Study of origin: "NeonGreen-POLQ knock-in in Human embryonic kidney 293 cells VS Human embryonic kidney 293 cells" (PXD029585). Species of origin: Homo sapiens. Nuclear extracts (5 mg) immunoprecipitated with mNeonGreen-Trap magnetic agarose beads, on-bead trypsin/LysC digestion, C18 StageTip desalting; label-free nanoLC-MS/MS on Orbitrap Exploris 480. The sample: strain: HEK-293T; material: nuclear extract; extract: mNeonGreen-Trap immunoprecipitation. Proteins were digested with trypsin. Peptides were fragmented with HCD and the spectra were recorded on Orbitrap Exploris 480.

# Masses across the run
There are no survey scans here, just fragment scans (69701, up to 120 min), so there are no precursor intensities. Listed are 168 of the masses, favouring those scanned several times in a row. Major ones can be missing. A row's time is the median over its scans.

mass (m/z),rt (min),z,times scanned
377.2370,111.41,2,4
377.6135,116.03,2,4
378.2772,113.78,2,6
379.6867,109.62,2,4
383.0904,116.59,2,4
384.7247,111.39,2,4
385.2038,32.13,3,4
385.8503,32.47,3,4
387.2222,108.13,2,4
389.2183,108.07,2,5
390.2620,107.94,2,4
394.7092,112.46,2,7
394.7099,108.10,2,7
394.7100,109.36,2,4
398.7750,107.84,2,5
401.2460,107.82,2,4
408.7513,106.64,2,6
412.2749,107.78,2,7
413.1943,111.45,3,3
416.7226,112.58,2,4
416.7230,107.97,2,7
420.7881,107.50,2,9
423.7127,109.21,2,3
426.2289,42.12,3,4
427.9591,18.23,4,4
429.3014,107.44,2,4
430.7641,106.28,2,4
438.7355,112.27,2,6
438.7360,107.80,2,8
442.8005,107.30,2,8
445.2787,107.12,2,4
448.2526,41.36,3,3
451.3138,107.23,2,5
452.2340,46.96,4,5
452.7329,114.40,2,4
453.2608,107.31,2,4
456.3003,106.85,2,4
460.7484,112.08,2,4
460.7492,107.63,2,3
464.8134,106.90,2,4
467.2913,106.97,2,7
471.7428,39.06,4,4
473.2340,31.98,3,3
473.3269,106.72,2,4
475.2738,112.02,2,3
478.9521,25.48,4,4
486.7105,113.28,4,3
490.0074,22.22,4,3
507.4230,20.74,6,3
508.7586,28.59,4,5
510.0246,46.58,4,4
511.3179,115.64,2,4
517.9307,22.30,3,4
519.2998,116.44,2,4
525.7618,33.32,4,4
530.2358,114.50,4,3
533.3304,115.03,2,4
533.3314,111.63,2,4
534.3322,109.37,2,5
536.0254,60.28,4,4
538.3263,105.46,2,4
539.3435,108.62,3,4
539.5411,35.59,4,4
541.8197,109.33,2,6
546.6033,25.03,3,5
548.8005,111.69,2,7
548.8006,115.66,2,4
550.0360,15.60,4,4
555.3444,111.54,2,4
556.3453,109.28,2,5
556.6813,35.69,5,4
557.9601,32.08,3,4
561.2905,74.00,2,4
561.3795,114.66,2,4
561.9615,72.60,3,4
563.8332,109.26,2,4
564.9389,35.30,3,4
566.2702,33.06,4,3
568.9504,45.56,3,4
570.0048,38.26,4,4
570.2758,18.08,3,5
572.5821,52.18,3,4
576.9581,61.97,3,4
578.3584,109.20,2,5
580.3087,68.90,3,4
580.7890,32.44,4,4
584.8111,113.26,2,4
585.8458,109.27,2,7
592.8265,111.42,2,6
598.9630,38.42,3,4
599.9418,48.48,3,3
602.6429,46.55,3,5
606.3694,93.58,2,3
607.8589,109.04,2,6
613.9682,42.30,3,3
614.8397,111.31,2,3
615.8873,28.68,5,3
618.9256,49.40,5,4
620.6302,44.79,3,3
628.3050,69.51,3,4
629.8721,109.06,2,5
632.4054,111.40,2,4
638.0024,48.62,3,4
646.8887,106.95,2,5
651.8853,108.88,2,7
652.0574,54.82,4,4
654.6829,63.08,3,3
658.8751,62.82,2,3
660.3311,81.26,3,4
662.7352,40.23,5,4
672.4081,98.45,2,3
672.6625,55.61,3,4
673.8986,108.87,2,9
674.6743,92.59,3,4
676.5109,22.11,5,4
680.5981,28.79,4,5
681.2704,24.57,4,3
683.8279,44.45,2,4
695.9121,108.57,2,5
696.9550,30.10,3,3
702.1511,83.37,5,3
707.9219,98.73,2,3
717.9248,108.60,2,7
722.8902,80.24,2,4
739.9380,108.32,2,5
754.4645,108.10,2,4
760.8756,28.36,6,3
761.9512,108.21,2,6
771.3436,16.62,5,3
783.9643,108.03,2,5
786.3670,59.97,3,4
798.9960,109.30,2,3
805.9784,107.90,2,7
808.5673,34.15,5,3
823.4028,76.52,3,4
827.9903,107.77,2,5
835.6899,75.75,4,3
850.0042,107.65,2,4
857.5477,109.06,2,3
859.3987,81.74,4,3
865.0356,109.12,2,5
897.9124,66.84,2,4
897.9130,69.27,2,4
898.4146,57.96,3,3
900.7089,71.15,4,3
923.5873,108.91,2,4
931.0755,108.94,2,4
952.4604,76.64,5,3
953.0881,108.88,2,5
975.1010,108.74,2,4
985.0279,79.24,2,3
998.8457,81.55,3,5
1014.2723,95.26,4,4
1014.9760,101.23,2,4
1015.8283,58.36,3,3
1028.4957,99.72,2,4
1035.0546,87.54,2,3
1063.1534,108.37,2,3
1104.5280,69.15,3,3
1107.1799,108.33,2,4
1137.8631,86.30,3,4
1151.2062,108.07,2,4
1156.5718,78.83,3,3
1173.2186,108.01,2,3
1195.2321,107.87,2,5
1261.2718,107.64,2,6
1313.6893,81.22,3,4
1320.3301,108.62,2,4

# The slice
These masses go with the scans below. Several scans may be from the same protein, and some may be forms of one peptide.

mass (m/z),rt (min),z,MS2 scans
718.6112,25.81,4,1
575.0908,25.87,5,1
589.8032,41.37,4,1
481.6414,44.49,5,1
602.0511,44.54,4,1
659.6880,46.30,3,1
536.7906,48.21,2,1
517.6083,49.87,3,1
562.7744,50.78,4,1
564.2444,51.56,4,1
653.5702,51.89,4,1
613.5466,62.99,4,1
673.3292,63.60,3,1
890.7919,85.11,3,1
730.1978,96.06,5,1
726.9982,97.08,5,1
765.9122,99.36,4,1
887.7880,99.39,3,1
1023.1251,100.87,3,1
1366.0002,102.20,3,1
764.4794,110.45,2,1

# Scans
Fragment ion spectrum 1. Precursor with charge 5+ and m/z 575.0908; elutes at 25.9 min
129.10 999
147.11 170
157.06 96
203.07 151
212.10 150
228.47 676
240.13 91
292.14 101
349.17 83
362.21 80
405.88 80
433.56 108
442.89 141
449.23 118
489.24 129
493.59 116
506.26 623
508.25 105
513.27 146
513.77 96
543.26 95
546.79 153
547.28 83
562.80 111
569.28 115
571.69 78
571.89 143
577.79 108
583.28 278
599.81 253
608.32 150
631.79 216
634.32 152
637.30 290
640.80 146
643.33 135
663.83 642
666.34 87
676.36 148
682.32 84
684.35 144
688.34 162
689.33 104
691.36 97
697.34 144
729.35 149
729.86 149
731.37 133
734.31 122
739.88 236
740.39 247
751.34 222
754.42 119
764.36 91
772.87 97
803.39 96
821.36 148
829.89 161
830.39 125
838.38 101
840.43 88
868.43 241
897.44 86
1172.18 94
Fragment ions: y1 +K 147.11 | y3 +SD 349.17 | y5 +PH 583.28 | y5++ 292.14 | y8 +EGK 897.44 | y8++ 449.23 | y9++ +K 513.27 | y10++ +E 577.79 | y12++ +NL 691.36 | y13++ +P 739.88 | y13+++ 493.59 | b2 +SD 203.07 | b7 731.37 | b8 +H 868.43 | b12++ 640.80 | b13++ +L 697.34 | y1-H2O 129.10 | y10-NH3++ 569.28 | b12-H2O++ 631.79 | b13-H2O++ 688.34 | a8 840.43 | p-NH3^5 571.69 | p-NH3^5 iso1 571.89 | y13++ iso1 740.39
Call: SDVSKDVHHSTSLPNLEKEGKPHSDK (high)
Protein: CASP8-associated protein 2 (CASP8AP2, Q9UKL3)

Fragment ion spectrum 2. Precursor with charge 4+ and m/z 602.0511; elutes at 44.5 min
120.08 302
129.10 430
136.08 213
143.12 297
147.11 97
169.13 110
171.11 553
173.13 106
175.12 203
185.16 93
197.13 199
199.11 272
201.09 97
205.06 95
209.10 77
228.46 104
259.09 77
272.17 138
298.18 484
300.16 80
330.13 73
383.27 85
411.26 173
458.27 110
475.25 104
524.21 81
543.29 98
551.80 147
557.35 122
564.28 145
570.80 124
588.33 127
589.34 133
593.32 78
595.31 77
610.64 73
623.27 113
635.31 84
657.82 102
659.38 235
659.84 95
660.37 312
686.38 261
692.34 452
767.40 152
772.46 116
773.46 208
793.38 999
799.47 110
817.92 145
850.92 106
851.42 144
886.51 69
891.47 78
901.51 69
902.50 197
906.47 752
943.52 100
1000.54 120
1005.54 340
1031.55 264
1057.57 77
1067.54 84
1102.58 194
Fragment ions: y1 +R 175.12 | y9++ 595.31 | y10++ +E 659.84 | y12++ +SK 767.40 | y13++ +T 817.92 | y14++ +F 891.47 | b2 +HA 209.10 | b5 +GEE 524.21 | b6 +V 623.27 | F immonium 120.08
Call: HAGEEVFTSKEEANFFIHRR isolated at M+1 (high)
Protein: Transmembrane gamma-carboxyglutamic acid protein 4 (PRRG4, Q9BZD6)

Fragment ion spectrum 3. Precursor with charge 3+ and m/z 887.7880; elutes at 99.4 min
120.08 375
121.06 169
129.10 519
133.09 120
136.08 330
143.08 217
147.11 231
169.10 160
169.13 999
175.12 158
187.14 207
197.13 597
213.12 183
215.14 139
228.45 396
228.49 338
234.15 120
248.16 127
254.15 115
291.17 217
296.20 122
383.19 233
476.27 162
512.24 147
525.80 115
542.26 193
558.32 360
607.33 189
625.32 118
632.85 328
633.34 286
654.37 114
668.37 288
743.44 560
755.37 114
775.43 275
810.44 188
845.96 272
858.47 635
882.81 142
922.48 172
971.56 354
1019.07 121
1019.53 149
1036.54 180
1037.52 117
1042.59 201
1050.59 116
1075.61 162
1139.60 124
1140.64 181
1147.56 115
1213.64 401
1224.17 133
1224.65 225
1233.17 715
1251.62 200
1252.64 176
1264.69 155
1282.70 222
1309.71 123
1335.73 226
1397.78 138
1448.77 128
Fragment ions: y1 +K 147.11 | y2 +T 248.16 | y4 +LD 476.27 | y7 +GLE 775.43 | y8 +F 922.48 | y9 +N 1036.54 | y11 +SQ 1251.62 | b2 +AA 143.08 | b8 755.37 | y1-H2O 129.10 | y10-NH3 1147.56 | F immonium 120.08
Call: AAAPVVMDVLQTDVSQNFGLELDTK (high)
Protein: CASP8-associated protein 2 (CASP8AP2, Q9UKL3)

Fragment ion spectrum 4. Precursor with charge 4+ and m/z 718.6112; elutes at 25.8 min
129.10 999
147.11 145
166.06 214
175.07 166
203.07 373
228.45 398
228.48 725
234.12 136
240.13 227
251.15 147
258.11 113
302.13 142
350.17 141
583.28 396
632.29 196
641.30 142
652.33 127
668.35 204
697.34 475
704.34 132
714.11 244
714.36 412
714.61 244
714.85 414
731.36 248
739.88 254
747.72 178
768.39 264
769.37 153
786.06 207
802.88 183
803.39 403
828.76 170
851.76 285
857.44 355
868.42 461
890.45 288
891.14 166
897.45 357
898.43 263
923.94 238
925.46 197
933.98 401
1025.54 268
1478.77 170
Same neutral mass as scan 1, at another charge and at about the same time. The peaks in common include scan 1's b2, b7, b8, b13++, y1, y5, y8 and y13++.
Fragment ions: y1 +K 147.11 | y5 583.28 | y7 +GK 768.39 | y8 +E 897.45 | y9 +K 1025.54 | y13 1478.77 | y13++ 739.88 | y16++ +TSL 890.45 | y17++ +S 933.98 | y19+++ +HH 714.36 | y23+++ 857.44 | b2 +SD 203.07 | b3 +V 302.13 | b6 +SKD 632.29 | b7 +V 731.36 | b8 +H 868.42 | b13++ 697.34 | b15++ +PN 802.88 | b17++ +LE 923.94 | y1-H2O 129.10 | y17-NH3++ 925.46 | a2 175.07 | p-H2O++++ 714.11
Call: SDVSKDVHHSTSLPNLEKEGKPHSDK (very high)
Protein: CASP8-associated protein 2 (CASP8AP2, Q9UKL3)

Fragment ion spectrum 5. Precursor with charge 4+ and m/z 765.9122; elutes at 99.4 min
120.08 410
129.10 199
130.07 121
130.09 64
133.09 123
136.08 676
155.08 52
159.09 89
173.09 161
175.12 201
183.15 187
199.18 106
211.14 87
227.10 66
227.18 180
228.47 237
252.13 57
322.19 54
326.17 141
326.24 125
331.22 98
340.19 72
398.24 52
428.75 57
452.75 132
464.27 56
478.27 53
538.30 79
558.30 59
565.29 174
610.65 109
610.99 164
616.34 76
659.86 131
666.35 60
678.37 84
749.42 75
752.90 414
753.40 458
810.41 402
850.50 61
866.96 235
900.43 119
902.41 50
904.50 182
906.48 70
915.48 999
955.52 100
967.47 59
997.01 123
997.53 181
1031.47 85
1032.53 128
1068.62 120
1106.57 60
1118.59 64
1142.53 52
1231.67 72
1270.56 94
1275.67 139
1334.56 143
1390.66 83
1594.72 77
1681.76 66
Fragment ions: y1 +R 175.12 | y2 +R 331.22 | y7 904.50 | y7++ 452.75 | y9 +VD 1118.59 | y11++ +SI 659.86 | y12++ +W 752.90 | y13++ +D 810.41 | y14++ +L 866.96 | y15+++ +P 610.65 | y16++ +Y 997.01 | y17++ +A 1032.53 | y21++ 1275.67 | b2 +IP 211.14 | b8 850.50 | b10 +FA 1068.62 | b11 +Y 1231.67 | b11++ 616.34 | b16++ 915.48 | b16-H2O++ 906.48 | a2 183.15 | TA-H2O internal 155.08 | TA internal 173.09 | IL-CO internal 199.18 | PE internal 227.10 | IL internal 227.18 | PLD internal 326.17 | PEL internal 340.19 | PTAK internal 398.24 | PELFA internal 558.30 | F immonium 120.08 | Y immonium 136.08 | W immonium 159.09 | y15+++ iso1 610.99 | y12++ iso1 753.40
Call: IPTAKPELFAYPLDWSIVDSILMERR (very high)
Protein: RNA-binding protein 25 (RBM25, P49756)

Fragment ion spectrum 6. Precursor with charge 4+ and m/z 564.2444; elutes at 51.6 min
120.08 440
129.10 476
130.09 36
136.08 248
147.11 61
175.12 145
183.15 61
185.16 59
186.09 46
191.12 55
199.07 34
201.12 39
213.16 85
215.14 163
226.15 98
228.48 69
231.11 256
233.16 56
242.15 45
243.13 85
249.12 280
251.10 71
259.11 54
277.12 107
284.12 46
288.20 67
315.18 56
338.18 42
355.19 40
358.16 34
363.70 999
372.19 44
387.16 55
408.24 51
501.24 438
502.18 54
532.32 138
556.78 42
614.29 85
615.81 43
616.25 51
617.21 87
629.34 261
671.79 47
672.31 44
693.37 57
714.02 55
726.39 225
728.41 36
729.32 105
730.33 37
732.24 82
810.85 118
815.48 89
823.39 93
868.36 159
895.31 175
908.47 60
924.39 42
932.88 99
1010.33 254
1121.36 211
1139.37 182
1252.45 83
Fragment ions: y1 +R 175.12 | y2 +Y 338.18 | y3 +Y 501.24 | y4 +K 629.34 | y4++ 315.18 | y5 +P 726.39 | y5++ 363.70 | y8++ +RDD 556.78 | y9++ +D 614.29 | y11++ +DD 729.32 | y12++ +Y 810.85 | y13++ +D 868.36 | y14++ +E 932.88 | b2 +EF 277.12 | b2-H2O 259.11 | b3-H2O 372.19 | a2 249.12 | LE-CO internal 215.14 | PK internal 226.15 | LE internal 243.13 | LED internal 358.16 | DDR internal 387.16 | F immonium 120.08 | Y immonium 136.08
Call: EFLEDYDDDRDDPKYYR (very high)
Protein: RNA-binding protein 25 (RBM25, P49756)

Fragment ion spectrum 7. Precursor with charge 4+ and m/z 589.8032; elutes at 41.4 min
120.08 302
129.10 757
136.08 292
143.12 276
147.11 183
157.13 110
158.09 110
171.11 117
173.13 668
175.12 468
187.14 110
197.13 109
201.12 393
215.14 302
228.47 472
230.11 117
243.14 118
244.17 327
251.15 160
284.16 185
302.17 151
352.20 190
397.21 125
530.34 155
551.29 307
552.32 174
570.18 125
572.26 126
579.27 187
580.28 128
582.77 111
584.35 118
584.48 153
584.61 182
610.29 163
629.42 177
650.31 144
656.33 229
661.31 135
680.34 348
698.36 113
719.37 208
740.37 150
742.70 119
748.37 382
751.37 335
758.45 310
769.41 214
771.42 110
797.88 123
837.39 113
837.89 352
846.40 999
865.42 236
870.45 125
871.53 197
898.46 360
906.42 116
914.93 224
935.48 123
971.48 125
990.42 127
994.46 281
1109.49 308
Fragment ions: y1 +R 175.12 | y4 +TQF 551.29 | y5 +E 680.34 | y6 +A 751.37 | y7 +N 865.42 | y8 +E 994.46 | y9 +D 1109.49 | y12++ +KNK 740.37 | y13++ +D 797.88 | y14++ +P 846.40 | y15++ +H 914.93 | y15+++ 610.29 | y16++ +L 971.48 | y18+++ +LT 719.37 | y19+++ +S 748.37 | b2 +LS 201.12 | y1-NH3 158.09 | y14-H2O++ 837.39 | y14-NH3++ 837.89 | y15-NH3++ 906.42 | a2 173.13 | LT-CO internal 187.14 | LT-H2O internal 197.13 | LT internal 215.14 | TQ internal 230.11 | LH internal 251.15 | SLT-H2O internal 284.16 | SLT internal 302.17 | TLH internal 352.20 | F immonium 120.08
Call: LSLTLHPDKNKDENAETQFR (very high)
Protein: DnaJ homolog subfamily C member 1 (DNAJC1, Q96KC8)

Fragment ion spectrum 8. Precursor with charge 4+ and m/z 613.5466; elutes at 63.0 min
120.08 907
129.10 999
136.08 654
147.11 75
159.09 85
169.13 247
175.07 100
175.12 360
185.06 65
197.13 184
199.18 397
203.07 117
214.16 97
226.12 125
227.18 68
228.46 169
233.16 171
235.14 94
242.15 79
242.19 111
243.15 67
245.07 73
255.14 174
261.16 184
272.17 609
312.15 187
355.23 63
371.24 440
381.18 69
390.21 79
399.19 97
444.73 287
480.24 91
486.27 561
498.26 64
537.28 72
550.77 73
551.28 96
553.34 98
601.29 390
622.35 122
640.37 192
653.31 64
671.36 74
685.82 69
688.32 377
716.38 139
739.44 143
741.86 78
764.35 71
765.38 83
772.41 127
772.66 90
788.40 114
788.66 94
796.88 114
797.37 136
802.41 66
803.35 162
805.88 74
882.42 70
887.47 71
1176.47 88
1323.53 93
Fragment ions: y1 +R 175.12 | y2 +P 272.17 | y3 +V 371.24 | y4 +D 486.27 | y5 +D 601.29 | y6 +S 688.32 | y7 +D 803.35 | y10 +EDE 1176.47 | y11 +F 1323.53 | b2 +KL 242.19 | b5 +PVD 553.34 | b6 +S 640.37 | b7 +V 739.44 | b15++ 882.42 | y2-NH3 255.14 | b6-H2O 622.35 | PV-CO internal 169.13 | DS-CO internal 175.07 | DS-H2O internal 185.06 | PV internal 197.13 | DS internal 203.07 | NK internal 243.15 | PVD internal 312.15 | PVDS internal 399.19 | PVDSV internal 498.26 | FNKF internal 537.28 | F immonium 120.08
Call: KLPVDSVFNKFEDEDSDDVPR (very high)
Protein: RNA-binding protein 25 (RBM25, P49756)

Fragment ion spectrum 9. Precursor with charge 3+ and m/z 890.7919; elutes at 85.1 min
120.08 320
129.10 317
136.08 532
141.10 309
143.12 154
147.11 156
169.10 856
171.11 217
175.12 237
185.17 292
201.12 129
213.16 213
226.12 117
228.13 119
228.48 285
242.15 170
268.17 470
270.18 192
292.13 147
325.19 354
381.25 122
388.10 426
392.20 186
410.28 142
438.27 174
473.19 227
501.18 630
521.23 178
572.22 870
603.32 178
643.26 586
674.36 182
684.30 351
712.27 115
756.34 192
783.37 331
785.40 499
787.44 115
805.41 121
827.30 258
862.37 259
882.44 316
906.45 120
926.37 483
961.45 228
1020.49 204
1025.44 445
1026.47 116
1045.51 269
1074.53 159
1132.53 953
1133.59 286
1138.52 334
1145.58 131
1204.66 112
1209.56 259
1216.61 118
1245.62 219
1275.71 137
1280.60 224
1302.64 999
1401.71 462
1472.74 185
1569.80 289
Fragment ions: y1 +R 175.12 | y6 603.32 | y7 +A 674.36 | y8 +M 805.41 | y9 +T 906.45 | y10 +N 1020.49 | y11 +L 1133.59 | b2 +LQ 242.15 | Y immonium 136.08
Call: LQSSSVTLYISEVQLNTMAGASVNR isolated at M+2 (high)
Protein: Solute carrier family 25 member 36 (SLC25A36, Q96CQ1)

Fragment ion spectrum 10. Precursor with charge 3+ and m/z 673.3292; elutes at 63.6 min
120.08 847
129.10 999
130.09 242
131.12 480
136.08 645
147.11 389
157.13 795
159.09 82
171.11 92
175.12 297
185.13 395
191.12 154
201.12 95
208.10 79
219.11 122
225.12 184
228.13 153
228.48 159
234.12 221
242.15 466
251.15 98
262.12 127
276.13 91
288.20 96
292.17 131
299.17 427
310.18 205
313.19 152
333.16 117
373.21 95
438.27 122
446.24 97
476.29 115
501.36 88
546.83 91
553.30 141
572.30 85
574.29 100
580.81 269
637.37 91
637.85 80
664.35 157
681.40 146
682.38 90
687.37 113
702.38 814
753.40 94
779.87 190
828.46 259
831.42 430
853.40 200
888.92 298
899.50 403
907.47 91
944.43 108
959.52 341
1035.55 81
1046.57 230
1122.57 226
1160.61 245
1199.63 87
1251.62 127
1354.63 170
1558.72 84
Fragment ions: y1 +R 175.12 | y2 +L 288.20 | y4 +ST 476.29 | y6 +PE 702.38 | y7 +E 831.42 | y8 +K 959.52 | y9 +Y 1122.57 | y10 +E 1251.62 | y11 +C 1354.63 | y13 +GF 1558.72 | y13++ 779.87 | y14++ +F 853.40 | y15++ +A 888.92 | b2 +LQ 242.15 | b3 +A 313.19 | y16-NH3++ 944.43 | b2-NH3 225.12 | AF-CO internal 191.12 | AF internal 219.11 | AFG internal 276.13 | YK internal 292.17 | F immonium 120.08 | Y immonium 136.08
Call: LQAFGFCEYKEPESTLR (very high)
Protein: RNA-binding protein 25 (RBM25, P49756)

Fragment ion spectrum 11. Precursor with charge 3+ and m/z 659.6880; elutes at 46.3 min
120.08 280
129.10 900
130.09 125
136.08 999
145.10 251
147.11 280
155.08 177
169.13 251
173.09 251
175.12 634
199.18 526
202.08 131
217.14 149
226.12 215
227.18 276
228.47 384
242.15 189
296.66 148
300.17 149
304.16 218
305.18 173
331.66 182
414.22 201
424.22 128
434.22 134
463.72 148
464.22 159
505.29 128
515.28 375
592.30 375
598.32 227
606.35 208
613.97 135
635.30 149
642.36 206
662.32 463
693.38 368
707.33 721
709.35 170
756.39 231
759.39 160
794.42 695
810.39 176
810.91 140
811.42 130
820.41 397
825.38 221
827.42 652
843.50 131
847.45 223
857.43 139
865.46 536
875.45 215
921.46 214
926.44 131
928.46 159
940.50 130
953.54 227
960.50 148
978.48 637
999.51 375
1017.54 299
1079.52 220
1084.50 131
Fragment ions: y1 +K 147.11 | y3 +SA 305.18 | y5 +SL 505.29 | y6 +T 606.35 | y7 +S 693.38 | y8 +T 794.42 | y9 +A 865.46 | b2 +AT 173.09 | b9 857.43 | b10 +A 928.46 | b11 +A 999.51 | y1-H2O 129.10 | y1-NH3 130.09 | y9-H2O 847.45 | y9-H2O++ 424.22 | b2-H2O 155.08 | a2 145.10 | a3 242.15 | PGIKDS internal 598.32
Call: ATPGIKDSSAALATSTSLSAK (very high)
Protein: CASP8-associated protein 2 (CASP8AP2, Q9UKL3)

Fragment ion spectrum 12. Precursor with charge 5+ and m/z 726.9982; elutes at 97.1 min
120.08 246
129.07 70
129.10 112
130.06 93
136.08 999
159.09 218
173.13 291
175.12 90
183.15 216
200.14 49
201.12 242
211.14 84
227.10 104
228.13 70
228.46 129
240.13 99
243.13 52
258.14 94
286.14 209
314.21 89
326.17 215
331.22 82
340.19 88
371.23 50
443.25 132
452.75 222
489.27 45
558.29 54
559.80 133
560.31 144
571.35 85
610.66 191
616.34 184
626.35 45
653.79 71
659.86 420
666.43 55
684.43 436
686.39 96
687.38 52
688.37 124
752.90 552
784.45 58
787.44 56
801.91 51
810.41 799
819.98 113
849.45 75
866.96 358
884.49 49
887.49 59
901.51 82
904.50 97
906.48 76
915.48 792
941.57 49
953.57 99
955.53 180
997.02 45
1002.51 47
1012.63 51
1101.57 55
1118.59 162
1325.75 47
Compared with scan 5, the neutral mass is about 570.33 Da heavier. Recurring here: that scan's y7++, y9, y11++, y12++, y13++, y14++, y15+++ and y16++. Moved by the same mass, divided by the ion's charge: that scan's b11++ to 901.51 (b16++ here).
Fragment ions: y2 +RR 331.22 | y7 904.50 | y7++ 452.75 | y9 +VD 1118.59 | y9++ 559.80 | y10++ +I 616.34 | y11++ +S 659.86 | y12++ +W 752.90 | y13++ +D 810.41 | y14++ +L 866.96 | y15++ +P 915.48 | y15+++ 610.66 | y16++ +Y 997.02 | b2 +SL 201.12 | b3 +I 314.21 | b4 +E 443.25 | b5 +K 571.35 | b6 +I 684.43 | b9 +PTA 953.57 | b14++ 784.45 | b15++ +A 819.98 | b16++ +Y 901.51 | y8-NH3 1002.51 | y9-NH3 1101.57 | y15-H2O++ 906.48 | a2 173.13 | IP-CO internal 183.15 | AK internal 200.14 | IP internal 211.14 | PE internal 227.10 | EK-H2O internal 240.13 | IE internal 243.13 | EK internal 258.14 | PLD internal 326.17 | PEL internal 340.19 | IEK internal 371.23 | PELFA internal 558.29 | F immonium 120.08 | Y immonium 136.08 | W immonium 159.09 | y9++ iso1 560.31
Call: SLIEKIPTAKPELFAYPLDWSIVDSILMERR (very high)
Protein: RNA-binding protein 25 (RBM25, P49756)

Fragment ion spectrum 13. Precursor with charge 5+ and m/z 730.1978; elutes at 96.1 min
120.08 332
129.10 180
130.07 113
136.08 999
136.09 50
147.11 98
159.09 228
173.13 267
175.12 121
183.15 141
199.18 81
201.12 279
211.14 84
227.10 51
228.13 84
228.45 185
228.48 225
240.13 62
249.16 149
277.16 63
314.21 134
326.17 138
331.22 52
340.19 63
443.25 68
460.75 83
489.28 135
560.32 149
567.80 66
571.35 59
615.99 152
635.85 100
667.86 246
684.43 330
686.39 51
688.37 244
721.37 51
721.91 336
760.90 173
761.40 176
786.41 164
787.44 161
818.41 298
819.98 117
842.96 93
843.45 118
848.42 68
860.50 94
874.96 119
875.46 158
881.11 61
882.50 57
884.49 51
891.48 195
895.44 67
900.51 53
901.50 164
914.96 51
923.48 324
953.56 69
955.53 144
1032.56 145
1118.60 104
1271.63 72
Against scan 12, the neutral mass is about 16.00 Da heavier. Shared peaks include scan 12's b3, b4, b5, b6, b9, b15++, b16++ and y2. Moved by the same mass, divided by the ion's charge: that scan's y7++ to 460.75, y9++ to 567.80, y11++ to 667.86, y12++ to 760.90, y13++ to 818.41.
Fragment ions: y1 +R 175.12 | y2 +R 331.22 | y7++ 460.75 | y9++ +VD 567.80 | y11++ +SI 667.86 | y12++ +W 760.90 | y13++ +D 818.41 | y14++ +L 874.96 | y15++ +P 923.48 | y15+++ 615.99 | b2 +SL 201.12 | b3 +I 314.21 | b4 +E 443.25 | b5 +K 571.35 | b6 +I 684.43 | b9 +PTA 953.56 | b15++ 819.98 | b16++ +Y 901.50 | y11-CH4SO++ 635.85 | y13-CH4SO++ 786.41 | y14-CH4SO++ 842.96 | y15-CH4SO++ 891.48 | y15-NH3++ 914.96 | a2 173.13 | IP-CO internal 183.15 | IP internal 211.14 | PE internal 227.10 | PLD internal 326.17 | PEL internal 340.19 | F immonium 120.08 | Y immonium 136.08 | W immonium 159.09 | y12++ iso1 761.40 | y14-CH4SO++ iso1 843.45 | y14++ iso1 875.46
Call: SLIEKIPTAKPELFAYPLDWSIVDSILM(ox)ERR (very high)
Protein: RNA-binding protein 25 (RBM25, P49756)

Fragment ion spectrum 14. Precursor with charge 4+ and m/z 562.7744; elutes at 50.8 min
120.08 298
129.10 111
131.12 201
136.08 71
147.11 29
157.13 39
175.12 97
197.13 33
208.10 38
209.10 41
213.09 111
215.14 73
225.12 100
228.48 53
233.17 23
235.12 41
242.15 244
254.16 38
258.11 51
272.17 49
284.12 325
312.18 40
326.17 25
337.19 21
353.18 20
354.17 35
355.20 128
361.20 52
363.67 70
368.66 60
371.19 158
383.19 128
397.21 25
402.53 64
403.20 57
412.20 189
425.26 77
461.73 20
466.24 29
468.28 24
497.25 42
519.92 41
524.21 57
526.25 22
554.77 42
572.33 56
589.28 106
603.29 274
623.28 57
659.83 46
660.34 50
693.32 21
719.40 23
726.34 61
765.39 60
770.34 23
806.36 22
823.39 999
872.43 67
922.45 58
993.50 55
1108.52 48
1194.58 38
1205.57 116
Fragment ions: y1 +R 175.12 | y2 +H 312.18 | y3 +I 425.26 | y4 +F 572.33 | y5 +F 719.40 | b2 +HA 209.10 | b5 +GEE 524.21 | b6 +V 623.28 | b7 +F 770.34 | F immonium 120.08
Call: HAGEEVFTSKEEANFFIHR (high)
Protein: Transmembrane gamma-carboxyglutamic acid protein 4 (PRRG4, Q9BZD6)

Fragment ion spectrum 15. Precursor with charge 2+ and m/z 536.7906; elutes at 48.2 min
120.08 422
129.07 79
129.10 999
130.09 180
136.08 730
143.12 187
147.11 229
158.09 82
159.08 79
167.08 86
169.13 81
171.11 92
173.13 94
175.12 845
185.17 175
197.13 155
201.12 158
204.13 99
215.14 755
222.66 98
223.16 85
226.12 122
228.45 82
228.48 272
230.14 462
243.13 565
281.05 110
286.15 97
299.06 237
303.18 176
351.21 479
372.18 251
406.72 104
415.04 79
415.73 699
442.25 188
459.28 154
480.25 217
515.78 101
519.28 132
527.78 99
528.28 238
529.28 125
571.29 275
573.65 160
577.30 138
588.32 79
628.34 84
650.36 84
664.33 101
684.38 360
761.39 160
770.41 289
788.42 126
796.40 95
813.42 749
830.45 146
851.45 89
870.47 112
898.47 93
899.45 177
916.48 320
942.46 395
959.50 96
Fragment ions: y1 +R 175.12 | y2 +Q 303.18 | y3 +R 459.28 | y5++ +EL 351.21 | y6 +E 830.45 | y6++ 415.73 | y7 +E 959.50 | y7++ 480.25 | b2 +IE 243.13 | b3 +E 372.18 | b6 +ELR 770.41 | b7 +Q 898.47 | y1-NH3 158.09 | y2-NH3 286.15 | y3-NH3 442.25 | y5-NH3 684.38 | y6-NH3 813.42 | y6-H2O++ 406.72 | y7-NH3 942.46 | a2 215.14 | a7 870.47 | p-H2O++ 527.78 | p-NH3++ 528.28
Call: IEEELRQR (moderate); ELEEIRQR (very low)

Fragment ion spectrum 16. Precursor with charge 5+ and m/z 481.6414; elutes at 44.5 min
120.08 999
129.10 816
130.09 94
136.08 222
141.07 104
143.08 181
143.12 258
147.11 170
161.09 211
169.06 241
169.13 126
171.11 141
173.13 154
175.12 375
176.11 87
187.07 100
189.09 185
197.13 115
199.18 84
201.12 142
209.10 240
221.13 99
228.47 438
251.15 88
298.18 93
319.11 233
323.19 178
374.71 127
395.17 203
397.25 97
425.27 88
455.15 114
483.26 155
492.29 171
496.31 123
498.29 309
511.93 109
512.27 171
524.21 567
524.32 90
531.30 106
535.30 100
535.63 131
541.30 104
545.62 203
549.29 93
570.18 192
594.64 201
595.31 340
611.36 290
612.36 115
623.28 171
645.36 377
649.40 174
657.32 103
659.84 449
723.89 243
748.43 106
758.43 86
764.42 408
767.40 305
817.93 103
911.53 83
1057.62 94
Compared with scan 14, this peptide measures about 156.10 Da heavier. Shared peaks include that scan's b2, b5, b6 and y1.
Fragment ions: y1 +R 175.12 | y9++ 595.31 | y10++ +E 659.84 | y11++ +K 723.89 | y12++ +S 767.40 | y12+++ 511.93 | y13++ +T 817.93 | y13+++ 545.62 | y14+++ +F 594.64 | b2 +HA 209.10 | b4 +GE 395.17 | b5 +E 524.21 | b6 +V 623.28 | F immonium 120.08 | y12+++ iso1 512.27
Call: HAGEEVFTSKEEANFFIHRR (very high)
Protein: Transmembrane gamma-carboxyglutamic acid protein 4 (PRRG4, Q9BZD6)

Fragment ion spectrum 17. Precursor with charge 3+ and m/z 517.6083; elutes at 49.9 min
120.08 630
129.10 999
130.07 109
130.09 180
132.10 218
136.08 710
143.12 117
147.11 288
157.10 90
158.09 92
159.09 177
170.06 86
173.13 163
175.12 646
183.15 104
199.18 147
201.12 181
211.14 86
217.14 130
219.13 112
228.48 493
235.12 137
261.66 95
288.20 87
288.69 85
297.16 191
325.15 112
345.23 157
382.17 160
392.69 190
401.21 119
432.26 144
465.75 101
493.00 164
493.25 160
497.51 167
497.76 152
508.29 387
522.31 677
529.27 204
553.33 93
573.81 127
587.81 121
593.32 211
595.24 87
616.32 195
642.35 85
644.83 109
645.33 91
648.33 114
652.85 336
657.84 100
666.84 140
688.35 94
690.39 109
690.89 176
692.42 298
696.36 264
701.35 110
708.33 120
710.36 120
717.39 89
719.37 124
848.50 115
Fragment ions: y1 +L 132.10 | y2 +S 219.13 | b6 717.39 | b8++ +VN 465.75 | b10++ +LM 587.81 | b11++ +G 616.32 | b12++ +T 666.84 | b13++ +S 710.36 | y2-H2O 201.12 | b12-H2O++ 657.84 | b13-H2O++ 701.35 | Y immonium 136.08
Call: RYSGRPVNLMGTSL (high)
Protein: CDK5 regulatory subunit-associated protein 3 (CDK5RAP3, Q96JB5)

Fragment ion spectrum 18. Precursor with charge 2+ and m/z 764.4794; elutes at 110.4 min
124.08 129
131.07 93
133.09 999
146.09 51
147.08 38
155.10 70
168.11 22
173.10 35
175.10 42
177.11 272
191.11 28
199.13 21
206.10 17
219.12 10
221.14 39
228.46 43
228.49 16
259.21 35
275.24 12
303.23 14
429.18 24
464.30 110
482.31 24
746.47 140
Fragment ions: none
Call: no reliable match

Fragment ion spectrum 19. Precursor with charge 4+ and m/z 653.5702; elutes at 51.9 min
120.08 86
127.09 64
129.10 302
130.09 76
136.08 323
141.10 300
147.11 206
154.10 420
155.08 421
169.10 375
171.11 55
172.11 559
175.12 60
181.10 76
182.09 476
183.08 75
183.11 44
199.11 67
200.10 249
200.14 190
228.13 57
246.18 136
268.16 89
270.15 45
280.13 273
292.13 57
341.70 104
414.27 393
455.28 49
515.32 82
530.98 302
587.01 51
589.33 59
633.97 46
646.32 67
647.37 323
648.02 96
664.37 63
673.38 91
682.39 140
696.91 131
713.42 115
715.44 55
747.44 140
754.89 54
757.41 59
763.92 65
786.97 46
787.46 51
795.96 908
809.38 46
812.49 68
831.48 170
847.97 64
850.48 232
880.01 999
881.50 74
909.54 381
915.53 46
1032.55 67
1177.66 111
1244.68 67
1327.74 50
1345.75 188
Fragment ions: y1 +R 175.12 | y6 713.42 | y12++ 754.89 | b2 +NI 228.13 | a2 200.14
Call: NIDSKEVDAMHQWENTPLKAER (low)
Protein: CASP8-associated protein 2 (CASP8AP2, Q9UKL3), if the peptide is right
Likely interfering peptide: QAPAPTVIRDPPSITPAVK/3 at m/z 653.37, with y1 147.11 | b2 200.10 | y2 246.18 | y4 414.27 | y5 515.32 | y7 715.44 | y8 812.49 | y9 909.54

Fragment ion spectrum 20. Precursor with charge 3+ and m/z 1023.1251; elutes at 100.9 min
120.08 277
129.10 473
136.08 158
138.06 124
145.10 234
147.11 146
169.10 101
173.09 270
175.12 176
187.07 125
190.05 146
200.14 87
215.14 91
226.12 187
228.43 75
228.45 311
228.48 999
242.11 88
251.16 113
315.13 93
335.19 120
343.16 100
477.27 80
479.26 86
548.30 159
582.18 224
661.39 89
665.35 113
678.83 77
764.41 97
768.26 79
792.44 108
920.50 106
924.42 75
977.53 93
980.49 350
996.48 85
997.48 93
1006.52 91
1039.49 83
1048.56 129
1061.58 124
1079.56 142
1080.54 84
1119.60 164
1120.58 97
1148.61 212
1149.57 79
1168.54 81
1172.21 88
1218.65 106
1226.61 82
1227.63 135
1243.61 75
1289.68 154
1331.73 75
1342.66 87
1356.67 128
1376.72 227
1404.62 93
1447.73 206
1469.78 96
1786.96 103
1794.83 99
Fragment ions: y1 +K 147.11 | y3 +TS 335.19 | y5 +AA 477.27 | y6 +A 548.30 | y7 +L 661.39 | y8 +M 792.44 | y10 +GM 980.49 | y11 +V 1079.56 | b2 +TA 173.09 | y1-H2O 129.10 | b3-H2O 242.11 | b4-H2O 343.16 | a2 145.10 | F immonium 120.08
Call: TASTM(ox)ENDEESVKEASDFVGMMLAAATSK isolated at M+1 (high); TASTM(ox)EN(deam)DEESVKEASDFVGMMLAAATSK (very low)
Protein: Solute carrier family 25 member 36 (SLC25A36, Q96CQ1)

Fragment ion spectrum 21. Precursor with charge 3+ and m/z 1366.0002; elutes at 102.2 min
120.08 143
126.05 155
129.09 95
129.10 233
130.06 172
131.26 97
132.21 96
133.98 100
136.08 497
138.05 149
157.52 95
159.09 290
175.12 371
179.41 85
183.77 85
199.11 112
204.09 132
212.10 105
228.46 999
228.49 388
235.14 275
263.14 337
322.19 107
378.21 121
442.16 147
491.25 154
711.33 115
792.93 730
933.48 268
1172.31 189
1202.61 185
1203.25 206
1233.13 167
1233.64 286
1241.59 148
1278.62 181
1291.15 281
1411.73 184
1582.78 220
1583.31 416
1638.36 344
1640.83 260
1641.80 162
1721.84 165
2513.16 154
Fragment ions: y1 +R 175.12 | y8 933.48 | y14++ 792.93 | y21++ 1233.13 | y24++ +NKD 1411.73 | y28++ 1582.78 | y30++ +YD 1721.84 | y33+++ +IDY 1278.62 | b2 +YV 263.14 | b4 +ID 491.25 | a2 235.14 | DYY internal 442.16 | F immonium 120.08 | Y immonium 136.08 | W immonium 159.09 | y21++ iso1 1233.64
Call: YVIDYYDGGEVNKDYQFTILDVRPALDSLSAVWDR (high)
Protein: Holocytochrome c-type synthase (HCCS, P53701)

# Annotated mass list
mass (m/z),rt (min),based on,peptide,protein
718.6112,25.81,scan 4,SDVSKDVHHSTSLPNLEKEGKPHSDK,CASP8AP2
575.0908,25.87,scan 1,SDVSKDVHHSTSLPNLEKEGKPHSDK,CASP8AP2
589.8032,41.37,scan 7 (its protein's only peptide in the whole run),LSLTLHPDKNKDENAETQFR,DNAJC1 (rests on one peptide)
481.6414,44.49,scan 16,HAGEEVFTSKEEANFFIHRR,PRRG4
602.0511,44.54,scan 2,HAGEEVFTSKEEANFFIHRR isolated at M+1,PRRG4
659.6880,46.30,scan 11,ATPGIKDSSAALATSTSLSAK,CASP8AP2
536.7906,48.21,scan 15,IEEELRQR (uncertain),-
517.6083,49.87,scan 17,RYSGRPVNLMGTSL,CDK5RAP3
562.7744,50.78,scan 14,HAGEEVFTSKEEANFFIHR,PRRG4
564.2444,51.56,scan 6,EFLEDYDDDRDDPKYYR,RBM25
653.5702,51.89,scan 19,NIDSKEVDAMHQWENTPLKAER (uncertain),"CASP8AP2, if the peptide is right"
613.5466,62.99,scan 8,KLPVDSVFNKFEDEDSDDVPR,RBM25
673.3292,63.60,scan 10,LQAFGFCEYKEPESTLR,RBM25
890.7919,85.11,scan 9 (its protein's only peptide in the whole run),LQSSSVTLYISEVQLNTMAGASVNR isolated at M+2,SLC25A36 (rests on one peptide)
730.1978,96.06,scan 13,SLIEKIPTAKPELFAYPLDWSIVDSILM(ox)ERR,RBM25
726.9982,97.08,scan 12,SLIEKIPTAKPELFAYPLDWSIVDSILMERR,RBM25
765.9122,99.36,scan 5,IPTAKPELFAYPLDWSIVDSILMERR,RBM25
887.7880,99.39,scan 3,AAAPVVMDVLQTDVSQNFGLELDTK,CASP8AP2
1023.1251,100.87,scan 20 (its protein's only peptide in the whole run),TASTM(ox)ENDEESVKEASDFVGMMLAAATSK isolated at M+1,SLC25A36 (rests on one peptide)
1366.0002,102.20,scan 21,YVIDYYDGGEVNKDYQFTILDVRPALDSLSAVWDR,HCCS
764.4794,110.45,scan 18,unassigned,-

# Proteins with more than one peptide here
- Scans 1, 3, 4 and 11: 3 peptides of CASP8-associated protein 2 (CASP8AP2, Q9UKL3). These scans cover residues 183-208, 708-732 and 1896-1916 of its 1982 residues. Scan 19 may belong here too.
- Scans 2, 14 and 16: 2 peptides of Transmembrane gamma-carboxyglutamic acid protein 4 (PRRG4, Q9BZD6). These scans cover residues 30-49 of its 226 residues.
- Scans 5, 6, 8, 10, 12 and 13: 5 peptides of RNA-binding protein 25 (RBM25, P49756). These scans cover residues 126-142, 498-514, 688-708 and 740-770 of its 843 residues.
- Scans 9 and 20: 2 peptides of Solute carrier family 25 member 36 (SLC25A36, Q96CQ1). These scans cover residues 34-58 and 209-237 of its 311 residues.